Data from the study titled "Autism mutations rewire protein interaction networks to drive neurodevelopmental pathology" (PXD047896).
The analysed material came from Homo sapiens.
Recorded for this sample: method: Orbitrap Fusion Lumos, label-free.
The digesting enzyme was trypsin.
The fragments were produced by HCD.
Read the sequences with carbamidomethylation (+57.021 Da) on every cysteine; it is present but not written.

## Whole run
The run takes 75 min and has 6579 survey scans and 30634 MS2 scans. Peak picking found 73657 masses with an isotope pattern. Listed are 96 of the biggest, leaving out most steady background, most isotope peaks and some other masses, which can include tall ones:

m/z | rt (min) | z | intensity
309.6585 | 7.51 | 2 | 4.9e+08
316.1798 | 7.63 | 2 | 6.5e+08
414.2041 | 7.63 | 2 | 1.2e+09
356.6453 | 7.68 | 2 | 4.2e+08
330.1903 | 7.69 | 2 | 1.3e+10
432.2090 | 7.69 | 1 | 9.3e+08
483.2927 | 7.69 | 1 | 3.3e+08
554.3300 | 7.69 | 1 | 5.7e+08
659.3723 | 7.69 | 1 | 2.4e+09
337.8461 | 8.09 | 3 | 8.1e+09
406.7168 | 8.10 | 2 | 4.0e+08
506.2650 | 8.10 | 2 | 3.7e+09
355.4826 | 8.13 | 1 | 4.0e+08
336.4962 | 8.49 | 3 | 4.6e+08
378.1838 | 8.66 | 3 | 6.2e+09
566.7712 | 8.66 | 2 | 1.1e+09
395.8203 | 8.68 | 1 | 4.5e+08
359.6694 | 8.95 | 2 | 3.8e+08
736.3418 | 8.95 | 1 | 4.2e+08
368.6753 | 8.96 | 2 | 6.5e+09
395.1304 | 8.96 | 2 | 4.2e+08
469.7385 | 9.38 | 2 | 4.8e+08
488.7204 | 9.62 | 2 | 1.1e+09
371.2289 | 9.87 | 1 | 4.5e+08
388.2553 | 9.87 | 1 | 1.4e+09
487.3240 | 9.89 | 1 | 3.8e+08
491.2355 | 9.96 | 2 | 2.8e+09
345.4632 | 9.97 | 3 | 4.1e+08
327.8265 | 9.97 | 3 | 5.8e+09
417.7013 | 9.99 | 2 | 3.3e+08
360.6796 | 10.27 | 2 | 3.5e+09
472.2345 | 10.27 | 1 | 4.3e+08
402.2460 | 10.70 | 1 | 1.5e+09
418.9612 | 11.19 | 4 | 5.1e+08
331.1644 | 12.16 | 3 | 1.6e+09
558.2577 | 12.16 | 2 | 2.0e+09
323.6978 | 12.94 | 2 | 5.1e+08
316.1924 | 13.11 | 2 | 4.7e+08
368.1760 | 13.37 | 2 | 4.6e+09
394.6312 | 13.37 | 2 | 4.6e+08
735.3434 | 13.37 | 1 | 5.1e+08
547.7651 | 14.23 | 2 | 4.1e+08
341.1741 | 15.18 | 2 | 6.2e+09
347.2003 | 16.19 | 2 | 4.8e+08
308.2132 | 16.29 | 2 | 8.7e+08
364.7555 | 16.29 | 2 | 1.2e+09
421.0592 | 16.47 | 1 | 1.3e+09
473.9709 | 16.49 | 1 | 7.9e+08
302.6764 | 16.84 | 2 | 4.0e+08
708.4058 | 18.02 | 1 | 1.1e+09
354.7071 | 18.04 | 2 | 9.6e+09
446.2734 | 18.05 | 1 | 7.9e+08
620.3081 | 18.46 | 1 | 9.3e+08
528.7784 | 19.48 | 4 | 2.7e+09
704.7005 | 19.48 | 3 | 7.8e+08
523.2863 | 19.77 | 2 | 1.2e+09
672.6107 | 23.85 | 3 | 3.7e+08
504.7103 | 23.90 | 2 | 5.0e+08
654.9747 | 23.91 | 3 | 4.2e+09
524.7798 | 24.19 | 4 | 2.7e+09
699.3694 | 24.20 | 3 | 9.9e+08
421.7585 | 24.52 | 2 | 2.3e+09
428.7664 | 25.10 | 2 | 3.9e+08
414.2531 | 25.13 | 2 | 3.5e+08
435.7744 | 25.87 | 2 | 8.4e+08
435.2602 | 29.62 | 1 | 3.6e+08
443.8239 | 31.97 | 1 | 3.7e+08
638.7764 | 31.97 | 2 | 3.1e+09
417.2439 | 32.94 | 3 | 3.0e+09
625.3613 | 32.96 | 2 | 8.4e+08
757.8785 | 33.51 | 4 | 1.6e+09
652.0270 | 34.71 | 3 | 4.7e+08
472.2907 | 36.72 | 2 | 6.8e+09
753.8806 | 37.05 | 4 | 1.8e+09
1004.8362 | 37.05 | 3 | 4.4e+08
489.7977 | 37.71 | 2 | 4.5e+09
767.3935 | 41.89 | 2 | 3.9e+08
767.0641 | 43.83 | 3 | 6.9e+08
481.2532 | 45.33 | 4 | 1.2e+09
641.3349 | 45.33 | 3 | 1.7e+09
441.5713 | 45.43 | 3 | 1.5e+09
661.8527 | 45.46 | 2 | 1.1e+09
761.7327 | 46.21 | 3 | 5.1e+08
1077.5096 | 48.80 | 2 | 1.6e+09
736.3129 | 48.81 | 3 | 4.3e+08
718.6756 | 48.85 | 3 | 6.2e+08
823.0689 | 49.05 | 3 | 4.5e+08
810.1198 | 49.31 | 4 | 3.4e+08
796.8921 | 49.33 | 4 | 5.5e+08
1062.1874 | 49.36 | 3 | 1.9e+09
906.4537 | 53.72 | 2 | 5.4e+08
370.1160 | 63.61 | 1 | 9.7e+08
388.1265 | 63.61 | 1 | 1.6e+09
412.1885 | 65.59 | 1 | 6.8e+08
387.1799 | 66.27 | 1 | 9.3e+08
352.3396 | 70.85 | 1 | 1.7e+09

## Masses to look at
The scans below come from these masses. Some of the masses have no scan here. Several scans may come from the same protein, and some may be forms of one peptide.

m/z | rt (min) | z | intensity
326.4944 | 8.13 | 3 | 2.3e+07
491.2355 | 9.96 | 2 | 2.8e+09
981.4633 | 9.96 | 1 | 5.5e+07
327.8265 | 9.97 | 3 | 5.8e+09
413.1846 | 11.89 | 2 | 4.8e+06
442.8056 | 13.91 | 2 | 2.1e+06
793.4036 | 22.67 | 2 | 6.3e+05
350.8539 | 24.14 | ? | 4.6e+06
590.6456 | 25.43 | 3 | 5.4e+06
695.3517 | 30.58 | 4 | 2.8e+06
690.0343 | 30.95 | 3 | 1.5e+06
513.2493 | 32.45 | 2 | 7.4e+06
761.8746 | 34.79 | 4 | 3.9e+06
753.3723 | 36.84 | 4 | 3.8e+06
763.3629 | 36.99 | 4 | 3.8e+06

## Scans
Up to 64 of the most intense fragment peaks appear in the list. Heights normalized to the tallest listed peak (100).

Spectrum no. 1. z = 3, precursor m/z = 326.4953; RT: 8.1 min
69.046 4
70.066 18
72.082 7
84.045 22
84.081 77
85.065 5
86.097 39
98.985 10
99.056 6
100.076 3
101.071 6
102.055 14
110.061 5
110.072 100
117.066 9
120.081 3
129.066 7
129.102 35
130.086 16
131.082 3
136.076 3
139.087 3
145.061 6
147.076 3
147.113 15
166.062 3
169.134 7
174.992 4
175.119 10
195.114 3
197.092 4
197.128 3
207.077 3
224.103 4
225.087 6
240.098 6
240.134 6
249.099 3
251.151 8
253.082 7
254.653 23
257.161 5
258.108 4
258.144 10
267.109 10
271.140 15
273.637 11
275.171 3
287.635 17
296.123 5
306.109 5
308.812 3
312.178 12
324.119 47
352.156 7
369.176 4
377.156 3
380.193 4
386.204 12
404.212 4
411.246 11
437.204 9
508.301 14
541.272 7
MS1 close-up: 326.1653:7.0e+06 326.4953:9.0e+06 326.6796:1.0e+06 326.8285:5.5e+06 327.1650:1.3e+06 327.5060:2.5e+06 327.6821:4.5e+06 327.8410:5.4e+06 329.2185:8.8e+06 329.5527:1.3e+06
Sequence: KEADMQQK (prob. 0.90)
Source protein: Cytoplasmic dynein 1 intermediate chain 1 (DYNC1I1, O14576)
Peak assignments:
- 147.113: y1
- 275.171: y2
- 258.144: b2
- 352.156: b6^2
- 129.102: y1-18
- 130.086: y1-17
- 257.161: y2-18
- 386.204: y3-17
- 240.134: b2-18
- 84.045: immonium E-18
- 84.081: immonium K-17
- 101.071: immonium Q
- 102.055: immonium E

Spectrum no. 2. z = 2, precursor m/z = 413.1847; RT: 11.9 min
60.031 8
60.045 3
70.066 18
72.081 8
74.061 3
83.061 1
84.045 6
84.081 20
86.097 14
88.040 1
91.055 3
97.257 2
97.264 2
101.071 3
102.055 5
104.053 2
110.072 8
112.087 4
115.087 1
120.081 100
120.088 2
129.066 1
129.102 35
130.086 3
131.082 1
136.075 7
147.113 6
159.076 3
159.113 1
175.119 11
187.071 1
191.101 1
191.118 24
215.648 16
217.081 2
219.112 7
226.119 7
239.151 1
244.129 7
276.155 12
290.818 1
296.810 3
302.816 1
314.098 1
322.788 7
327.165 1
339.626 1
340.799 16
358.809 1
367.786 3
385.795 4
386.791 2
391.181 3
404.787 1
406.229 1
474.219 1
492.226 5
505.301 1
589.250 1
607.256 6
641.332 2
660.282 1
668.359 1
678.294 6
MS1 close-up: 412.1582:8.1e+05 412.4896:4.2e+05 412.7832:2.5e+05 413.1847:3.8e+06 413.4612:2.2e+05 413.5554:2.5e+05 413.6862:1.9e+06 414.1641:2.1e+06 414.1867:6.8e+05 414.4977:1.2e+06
Sequence: FADTDKE (prob. 0.85)
Source protein: CUGBP Elav-like family member 4 (CELF4, Q9BZC1) (or a close relative)
Peak assignments:
- 276.155: y2
- 391.181: y3
- 492.226: y4
- 607.256: y5
- 678.294: y6
- 219.112: b2
- 474.219: y4-18
- 589.250: y5-18
- 660.282: y6-18
- 191.118: a2
- 74.061: immonium T
- 84.045: immonium E-18
- 84.081: immonium K-17
- 88.040: immonium D
- 102.055: immonium E
- 120.081: immonium F

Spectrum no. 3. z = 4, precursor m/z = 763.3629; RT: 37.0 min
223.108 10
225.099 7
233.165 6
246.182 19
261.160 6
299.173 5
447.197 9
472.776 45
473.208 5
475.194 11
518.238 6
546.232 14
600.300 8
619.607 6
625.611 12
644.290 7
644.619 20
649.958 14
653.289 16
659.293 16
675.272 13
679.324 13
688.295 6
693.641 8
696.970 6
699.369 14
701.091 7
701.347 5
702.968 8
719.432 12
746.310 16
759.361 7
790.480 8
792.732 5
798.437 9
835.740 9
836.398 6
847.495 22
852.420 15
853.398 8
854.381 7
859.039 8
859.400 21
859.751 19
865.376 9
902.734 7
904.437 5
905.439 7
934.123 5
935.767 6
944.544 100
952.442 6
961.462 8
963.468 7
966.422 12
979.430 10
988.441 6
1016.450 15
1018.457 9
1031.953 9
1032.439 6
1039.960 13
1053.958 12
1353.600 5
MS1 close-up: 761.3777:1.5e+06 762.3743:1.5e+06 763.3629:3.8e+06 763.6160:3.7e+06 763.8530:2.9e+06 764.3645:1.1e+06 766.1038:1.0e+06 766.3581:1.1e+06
Sequence: unassigned

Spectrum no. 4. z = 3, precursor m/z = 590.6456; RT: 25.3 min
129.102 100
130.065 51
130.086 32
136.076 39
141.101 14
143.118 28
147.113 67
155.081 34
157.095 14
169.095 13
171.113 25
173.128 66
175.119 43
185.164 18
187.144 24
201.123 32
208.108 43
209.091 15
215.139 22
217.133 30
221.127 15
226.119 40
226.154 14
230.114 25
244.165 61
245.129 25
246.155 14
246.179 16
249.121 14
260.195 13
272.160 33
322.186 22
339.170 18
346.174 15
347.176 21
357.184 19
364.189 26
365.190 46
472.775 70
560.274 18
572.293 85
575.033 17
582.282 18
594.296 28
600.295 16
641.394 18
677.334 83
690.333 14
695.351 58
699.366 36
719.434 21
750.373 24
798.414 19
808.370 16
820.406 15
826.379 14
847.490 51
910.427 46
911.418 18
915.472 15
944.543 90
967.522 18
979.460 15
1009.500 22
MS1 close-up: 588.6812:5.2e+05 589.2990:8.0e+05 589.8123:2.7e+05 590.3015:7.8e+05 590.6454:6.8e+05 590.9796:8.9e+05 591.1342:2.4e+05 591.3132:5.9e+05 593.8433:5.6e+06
Sequence: ALHGSQTMPGASSSLVVK (prob. 0.99)
Source protein: CUGBP Elav-like family member 4 (CELF4, Q9BZC1) (or a close relative)
Peak assignments:
- 147.113: y1
- 246.179: y2
- 173.128: y3^2
- 719.434: y7
- 847.490: y9
- 944.543: y10
- 472.775: y10^2
- 322.186: b3
- 594.296: b6
- 695.351: b7
- 826.379: b8
- 129.102: y1-18
- 130.086: y1-17
- 677.334: b7-18
- 339.170: b7-18^2
- 808.370: b8-18
- 226.119: internal-PGA

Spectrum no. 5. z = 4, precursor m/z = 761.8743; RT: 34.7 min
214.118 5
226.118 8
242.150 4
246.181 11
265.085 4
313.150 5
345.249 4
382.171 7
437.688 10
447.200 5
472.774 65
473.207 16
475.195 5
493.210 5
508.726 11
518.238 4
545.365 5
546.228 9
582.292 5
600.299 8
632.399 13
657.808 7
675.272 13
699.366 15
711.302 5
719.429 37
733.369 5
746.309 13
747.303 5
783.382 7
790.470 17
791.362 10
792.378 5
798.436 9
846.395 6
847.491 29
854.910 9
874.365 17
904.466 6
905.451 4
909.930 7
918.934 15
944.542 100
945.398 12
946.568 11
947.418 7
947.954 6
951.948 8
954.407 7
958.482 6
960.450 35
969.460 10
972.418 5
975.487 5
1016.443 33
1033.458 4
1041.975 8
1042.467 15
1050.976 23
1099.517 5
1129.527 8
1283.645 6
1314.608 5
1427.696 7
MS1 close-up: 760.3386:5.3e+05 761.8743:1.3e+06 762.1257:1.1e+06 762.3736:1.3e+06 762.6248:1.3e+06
Compared with scan 4, the neutral mass is about 1274.55 Da heavier. Recurring here: scan 4's y2, y7, y9, y10 and y10^2.
Sequence: YSSHAEAQAAINALHGSQTM(+31.99)PGASSSLVVK (prob. 0.90)
Source protein: CUGBP Elav-like family member 4 (CELF4, Q9BZC1)
Peak assignments:
- 246.181: y2
- 345.249: y3
- 545.365: y5
- 632.399: y6
- 719.429: y7
- 790.470: y8
- 847.491: y9
- 944.542: y10
- 472.774: y10^2
- 958.482: y19^2
- 475.195: b4
- 546.228: b5
- 675.272: b6
- 746.309: b7
- 874.365: b8
- 437.688: b8^2
- 945.398: b9
- 473.207: b9^2
- 1016.443: b10
- 508.726: b10^2
- 1129.527: b11
- 1314.608: b13
- 657.808: b13^2
- 1427.696: b14
- 854.910: b17^2
- 918.934: b18^2
- 969.460: b19^2
- 1050.976: b20^2
- 846.395: b17-17^2
- 909.930: b18-18^2
- 960.450: b19-18^2
- 1041.975: b20-18^2
- 1042.467: b20-17^2
- 447.200: a4
- 518.238: a5
- 226.118: internal-PGA
- 265.085: internal-TM(+31.99)
- 313.150: internal-PGAS

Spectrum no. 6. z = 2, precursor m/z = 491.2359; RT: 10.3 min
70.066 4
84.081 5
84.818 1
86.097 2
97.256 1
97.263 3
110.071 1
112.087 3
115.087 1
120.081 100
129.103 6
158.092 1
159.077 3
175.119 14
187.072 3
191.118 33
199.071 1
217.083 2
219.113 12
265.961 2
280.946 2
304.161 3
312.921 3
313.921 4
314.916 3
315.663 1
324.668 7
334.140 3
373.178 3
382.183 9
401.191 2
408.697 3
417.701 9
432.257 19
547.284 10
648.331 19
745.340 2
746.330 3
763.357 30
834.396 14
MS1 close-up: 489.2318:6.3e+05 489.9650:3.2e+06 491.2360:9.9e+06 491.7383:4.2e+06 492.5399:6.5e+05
Compared with scan 2, this peptide measures about 156.10 Da heavier. Recurring here: scan 2's b2. Moved by the same mass: that scan's y2 to 432.257 (y3 here), y3 to 547.284 (y4 here), y4 to 648.331 (y5 here), y5 to 763.357 (y6 here), y6 to 834.396 (y7 here).
Sequence: FADTDKER (prob. 0.99)
Source protein: CUGBP Elav-like family member 4 (CELF4, Q9BZC1) (or a close relative)
Peak assignments:
- 175.119: y1
- 304.161: y2
- 432.257: y3
- 547.284: y4
- 648.331: y5
- 324.668: y5^2
- 763.357: y6
- 382.183: y6^2
- 834.396: y7
- 417.701: y7^2
- 219.113: b2
- 334.140: b3
- 158.092: y1-17
- 315.663: y5-18^2
- 746.330: y6-17
- 373.178: y6-18^2
- 408.697: y7-18^2
- 191.118: a2
- 159.077: internal-AD-28
- 187.072: internal-AD
- 199.071: internal-DT-18
- 217.083: internal-DT
- 84.081: immonium K-17
- 112.087: immonium R-17
- 120.081: immonium F

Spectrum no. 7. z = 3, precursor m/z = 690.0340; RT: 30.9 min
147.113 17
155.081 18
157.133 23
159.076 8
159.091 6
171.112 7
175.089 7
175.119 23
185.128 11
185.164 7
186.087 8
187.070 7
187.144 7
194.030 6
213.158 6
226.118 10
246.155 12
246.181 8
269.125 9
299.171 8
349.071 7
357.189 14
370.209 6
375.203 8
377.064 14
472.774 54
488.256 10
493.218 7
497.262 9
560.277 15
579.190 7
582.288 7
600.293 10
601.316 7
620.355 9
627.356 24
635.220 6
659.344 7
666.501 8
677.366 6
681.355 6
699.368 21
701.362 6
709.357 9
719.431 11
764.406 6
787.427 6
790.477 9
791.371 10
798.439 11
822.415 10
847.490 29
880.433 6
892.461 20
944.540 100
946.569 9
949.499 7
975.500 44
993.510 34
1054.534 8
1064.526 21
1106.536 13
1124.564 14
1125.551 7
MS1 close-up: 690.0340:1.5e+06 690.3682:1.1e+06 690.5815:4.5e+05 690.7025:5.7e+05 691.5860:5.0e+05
Relative to scan 4, this peptide measures about 298.17 Da heavier. Shared peaks include scan 4's y1, y2, y7, y9, y10 and y10^2. Shifted by that mass: that scan's b3 to 620.355 (b6 here), b6 to 892.461 (b9 here), b7 to 993.510 (b10 here), b8 to 1124.564 (b11 here).
Sequence: AINALHGSQTMPGASSSLVVK (prob. 0.99)
Source protein: CUGBP Elav-like family member 4 (CELF4, Q9BZC1)
Peak assignments:
- 147.113: y1
- 246.181: y2
- 719.431: y7
- 847.490: y9
- 944.540: y10
- 472.774: y10^2
- 185.128: b2
- 299.171: b3
- 370.209: b4
- 620.355: b6
- 677.366: b7
- 764.406: b8
- 892.461: b9
- 993.510: b10
- 497.262: b10^2
- 1124.564: b11
- 975.500: b10-18
- 488.256: b10-18^2
- 1106.536: b11-18
- 157.133: a2
- 155.081: internal-PG
- 159.076: internal-AS
- 185.164: internal-LV-28
- 186.087: internal-NA
- 213.158: internal-LV
- 226.118: internal-PGA

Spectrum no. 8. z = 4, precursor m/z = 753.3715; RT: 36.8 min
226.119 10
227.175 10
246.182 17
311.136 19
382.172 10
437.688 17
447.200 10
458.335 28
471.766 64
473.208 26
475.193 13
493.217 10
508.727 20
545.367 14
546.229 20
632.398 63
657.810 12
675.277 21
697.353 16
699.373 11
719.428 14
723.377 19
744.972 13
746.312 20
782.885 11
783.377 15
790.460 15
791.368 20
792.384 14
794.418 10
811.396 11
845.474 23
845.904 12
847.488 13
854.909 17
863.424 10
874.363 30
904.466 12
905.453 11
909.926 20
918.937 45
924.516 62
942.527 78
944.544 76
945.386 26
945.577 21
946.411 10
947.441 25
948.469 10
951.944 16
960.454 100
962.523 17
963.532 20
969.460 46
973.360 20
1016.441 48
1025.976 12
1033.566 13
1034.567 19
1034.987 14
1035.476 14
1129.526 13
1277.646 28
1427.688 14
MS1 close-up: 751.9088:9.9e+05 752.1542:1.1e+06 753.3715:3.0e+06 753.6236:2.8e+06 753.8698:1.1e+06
Compared with scan 5, this peptide measures about 34.01 Da lighter. The peaks in common include scan 5's b18^2, y2, y5, y6, y7, y8, y9 and y10.
Sequence: YSSHAEAQAAINALHGSQT(-18.01)M(+15.99)PGASSSLVVK (prob. 0.70); YSSHAEAQAAINALHGS(-18.01)QTM(+15.99)PGASSSLVVK (prob. 0.20)
Too few site-determining ions to place the modification firmly.
Source protein: CUGBP Elav-like family member 4 (CELF4, Q9BZC1)
Peak assignments for the leading candidate:
- 246.182: y2
- 458.335: y4
- 545.367: y5
- 632.398: y6
- 719.428: y7
- 790.460: y8
- 847.488: y9
- 944.544: y10
- 792.384: y16^2
- 475.193: b4
- 546.229: b5
- 675.277: b6
- 746.312: b7
- 874.363: b8
- 437.688: b8^2
- 473.208: b9^2
- 1016.441: b10
- 508.727: b10^2
- 1129.526: b11
- 657.810: b13^2
- 1427.688: b14
- 782.885: b15^2
- 811.396: b16^2
- 854.909: b17^2
- 918.937: b18^2
- 960.454: b19^2
- 783.377: y16-18^2
- 845.904: b17-18^2
- 909.926: b18-18^2
- 951.944: b19-17^2
- 447.200: a4
- 226.119: internal-PGA

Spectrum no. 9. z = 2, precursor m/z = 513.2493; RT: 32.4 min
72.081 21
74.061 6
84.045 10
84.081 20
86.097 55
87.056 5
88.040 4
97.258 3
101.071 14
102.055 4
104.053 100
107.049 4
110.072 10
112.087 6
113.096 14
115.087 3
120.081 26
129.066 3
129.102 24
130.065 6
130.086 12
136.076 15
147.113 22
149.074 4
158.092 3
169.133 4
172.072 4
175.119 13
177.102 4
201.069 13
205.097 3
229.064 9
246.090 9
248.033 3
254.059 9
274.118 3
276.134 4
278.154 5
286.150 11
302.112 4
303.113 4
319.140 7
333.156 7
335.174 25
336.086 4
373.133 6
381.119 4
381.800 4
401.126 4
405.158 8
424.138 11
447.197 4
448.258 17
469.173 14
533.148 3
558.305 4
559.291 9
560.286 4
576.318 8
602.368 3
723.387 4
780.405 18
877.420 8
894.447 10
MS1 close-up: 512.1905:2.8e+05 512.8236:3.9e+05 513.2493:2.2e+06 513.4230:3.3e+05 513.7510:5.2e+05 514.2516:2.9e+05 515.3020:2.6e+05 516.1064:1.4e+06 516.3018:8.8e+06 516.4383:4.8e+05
Sequence: MNGFQIGMK (prob. 0.99)
Source protein: CUGBP Elav-like family member 4 (CELF4, Q9BZC1) (or a close relative)
Peak assignments:
- 147.113: y1
- 278.154: y2
- 335.174: y3
- 448.258: y4
- 576.318: y5
- 723.387: y6
- 780.405: y7
- 894.447: y8
- 246.090: b2
- 303.113: b3
- 129.102: y1-18
- 130.086: y1-17
- 559.291: y5-17
- 877.420: y8-17
- 229.064: b2-17
- 172.072: internal-NG
- 177.102: internal-GF-28
- 205.097: internal-GF
- 276.134: internal-FQ
- 319.140: internal-NGF
- 333.156: internal-GFQ
- 447.197: internal-NGFQ
- 84.045: immonium Q-17
- 84.081: immonium K-17
- 86.097: immonium L/I
- 87.056: immonium N
- 101.071: immonium Q
- 104.053: immonium M
- 120.081: immonium F

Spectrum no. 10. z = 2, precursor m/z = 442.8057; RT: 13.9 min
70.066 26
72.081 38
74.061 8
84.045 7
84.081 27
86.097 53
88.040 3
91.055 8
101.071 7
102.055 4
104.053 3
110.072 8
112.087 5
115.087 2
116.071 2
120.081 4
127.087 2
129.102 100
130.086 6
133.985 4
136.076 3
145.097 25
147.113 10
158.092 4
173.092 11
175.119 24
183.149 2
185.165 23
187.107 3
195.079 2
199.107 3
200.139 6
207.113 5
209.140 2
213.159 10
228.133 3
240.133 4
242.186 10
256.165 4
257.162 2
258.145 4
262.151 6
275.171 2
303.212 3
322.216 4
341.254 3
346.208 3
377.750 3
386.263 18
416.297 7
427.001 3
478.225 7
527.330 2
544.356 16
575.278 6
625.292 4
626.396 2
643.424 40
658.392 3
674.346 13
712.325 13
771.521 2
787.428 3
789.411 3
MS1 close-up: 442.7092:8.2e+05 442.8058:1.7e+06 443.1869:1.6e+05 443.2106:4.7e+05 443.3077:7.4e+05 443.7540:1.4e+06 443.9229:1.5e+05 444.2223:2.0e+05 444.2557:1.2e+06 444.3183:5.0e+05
Sequence: LKVQLKR (prob. 0.98)
Source protein: CUGBP Elav-like family member 4 (CELF4, Q9BZC1) (or a close relative)
Peak assignments:
- 175.119: y1
- 303.212: y2
- 416.297: y3
- 544.356: y4
- 643.424: y5
- 322.216: y5^2
- 771.521: y6
- 386.263: y6^2
- 242.186: b2
- 341.254: b3
- 158.092: y1-17
- 527.330: y4-17
- 626.396: y5-17
- 377.750: y6-17^2
- 72.081: immonium V
- 84.045: immonium Q-17
- 84.081: immonium K-17
- 86.097: immonium L/I
- 101.071: immonium Q
- 112.087: immonium R-17

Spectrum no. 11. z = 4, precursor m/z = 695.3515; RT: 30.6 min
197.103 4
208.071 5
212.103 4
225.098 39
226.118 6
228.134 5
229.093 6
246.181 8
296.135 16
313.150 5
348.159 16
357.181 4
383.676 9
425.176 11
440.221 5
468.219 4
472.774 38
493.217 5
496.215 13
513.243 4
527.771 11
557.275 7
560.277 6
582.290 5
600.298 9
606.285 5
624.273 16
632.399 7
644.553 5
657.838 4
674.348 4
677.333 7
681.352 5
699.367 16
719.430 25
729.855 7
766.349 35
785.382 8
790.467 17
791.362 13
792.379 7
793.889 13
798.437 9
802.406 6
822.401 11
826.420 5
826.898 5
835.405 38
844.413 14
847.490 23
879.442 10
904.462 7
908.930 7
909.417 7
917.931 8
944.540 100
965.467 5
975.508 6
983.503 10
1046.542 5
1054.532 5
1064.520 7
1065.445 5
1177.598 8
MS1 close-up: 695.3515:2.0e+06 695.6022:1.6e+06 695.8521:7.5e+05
Against scan 7, the neutral mass is about 710.30 Da heavier. Shared peaks include scan 7's y2, y7, y9, y10 and y10^2.
Sequence: SHAEAQAAINALHGSQTM(+15.99)PGASSSLVVK (prob. 0.99)
Source protein: CUGBP Elav-like family member 4 (CELF4, Q9BZC1)
Peak assignments:
- 246.181: y2
- 632.399: y6
- 719.430: y7
- 790.467: y8
- 847.490: y9
- 944.540: y10
- 472.774: y10^2
- 225.098: b2
- 296.135: b3
- 425.176: b4
- 496.215: b5
- 624.273: b6
- 348.159: b7^2
- 766.349: b8
- 383.676: b8^2
- 879.442: b9
- 440.221: b9^2
- 1064.520: b11
- 1177.598: b12
- 657.838: b13^2
- 729.855: b15^2
- 793.889: b16^2
- 844.413: b17^2
- 917.931: b18^2
- 677.333: b14-18^2
- 785.382: b16-17^2
- 835.405: b17-18^2
- 908.930: b18-18^2
- 909.417: b18-17^2
- 197.103: a2
- 468.219: a5
- 226.118: internal-PGA
- 228.134: internal-IN
- 313.150: internal-PGAS

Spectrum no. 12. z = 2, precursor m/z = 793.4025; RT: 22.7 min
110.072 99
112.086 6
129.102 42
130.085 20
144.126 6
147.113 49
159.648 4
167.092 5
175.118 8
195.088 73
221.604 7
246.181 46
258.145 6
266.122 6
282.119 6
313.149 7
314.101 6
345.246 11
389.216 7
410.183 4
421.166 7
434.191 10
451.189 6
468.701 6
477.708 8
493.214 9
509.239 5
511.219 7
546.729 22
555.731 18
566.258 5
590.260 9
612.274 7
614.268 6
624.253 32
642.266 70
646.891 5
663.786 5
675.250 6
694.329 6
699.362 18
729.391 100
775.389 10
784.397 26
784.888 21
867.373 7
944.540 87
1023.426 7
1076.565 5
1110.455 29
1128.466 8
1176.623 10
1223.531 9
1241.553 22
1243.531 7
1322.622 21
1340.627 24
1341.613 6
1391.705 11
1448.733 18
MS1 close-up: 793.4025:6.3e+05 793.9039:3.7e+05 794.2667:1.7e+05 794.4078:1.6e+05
Compared with scan 4, the neutral mass is about 184.12 Da lighter. Shared peaks include scan 4's y1, y2 and y10. Shifted by that mass: scan 4's b6 to 410.183 (b4 here), b7 to 511.219 (b5 here), b8 to 642.266 (b6 here).
Sequence: HGSQTMPGASSSLVVK (prob. 0.99)
Source protein: CUGBP Elav-like family member 4 (CELF4, Q9BZC1) (or a close relative)
Peak assignments:
- 147.113: y1
- 246.181: y2
- 345.246: y3
- 944.540: y10
- 1176.623: y12
- 1391.705: y14
- 1448.733: y15
- 195.088: b2
- 282.119: b3
- 410.183: b4
- 511.219: b5
- 642.266: b6
- 867.373: b9
- 434.191: b9^2
- 477.708: b10^2
- 1128.466: b12
- 1241.553: b13
- 1340.627: b14
- 129.102: y1-18
- 130.085: y1-17
- 493.214: b5-18
- 624.253: b6-18
- 468.701: b10-18^2
- 1023.426: b11-18
- 1110.455: b12-18
- 555.731: b12-18^2
- 1223.531: b13-18
- 612.274: b13-18^2
- 1322.622: b14-18
- 167.092: a2
- 614.268: a6
- 784.397: parent-18^2
- 784.888: parent-17^2
- 313.149: internal-PGAS
- 110.072: immonium H

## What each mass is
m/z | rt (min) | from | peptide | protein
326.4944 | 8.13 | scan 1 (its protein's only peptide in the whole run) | KEADMQQK | DYNC1I1 (rests on one peptide)
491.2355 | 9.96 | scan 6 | FADTDKER | CELF4 (or a close relative)
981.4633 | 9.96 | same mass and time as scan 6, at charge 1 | FADTDKER | CELF4 (or a close relative)
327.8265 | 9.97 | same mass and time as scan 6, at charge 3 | FADTDKER | CELF4 (or a close relative)
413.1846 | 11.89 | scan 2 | FADTDKE | CELF4 (or a close relative)
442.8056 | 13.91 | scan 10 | LKVQLKR | CELF4 (or a close relative)
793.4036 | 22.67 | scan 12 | HGSQTMPGASSSLVVK | CELF4 (or a close relative)
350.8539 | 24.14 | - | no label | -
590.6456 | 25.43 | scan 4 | ALHGSQTMPGASSSLVVK | CELF4 (or a close relative)
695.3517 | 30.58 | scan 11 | SHAEAQAAINALHGSQTM(+15.99)PGASSSLVVK | CELF4
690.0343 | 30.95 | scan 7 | AINALHGSQTMPGASSSLVVK | CELF4
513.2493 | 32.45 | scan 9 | MNGFQIGMK | CELF4 (or a close relative)
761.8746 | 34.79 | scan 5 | YSSHAEAQAAINALHGSQTM(+31.99)PGASSSLVVK | CELF4
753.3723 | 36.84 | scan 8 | YSSHAEAQAAINALHGSQT(-18.01)M(+15.99)PGASSSLVVK (site uncertain) | CELF4
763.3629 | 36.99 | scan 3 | no label | -

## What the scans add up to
- Scans 2, 4, 5, 6, 7, 8, 9, 10, 11 and 12: 9 peptides of CUGBP Elav-like family member 4 (CELF4, Q9BZC1). These scans cover residues 199-236, 462-470 and 472-478 of its 486 residues. 6 of the peptides could also come from a close relative.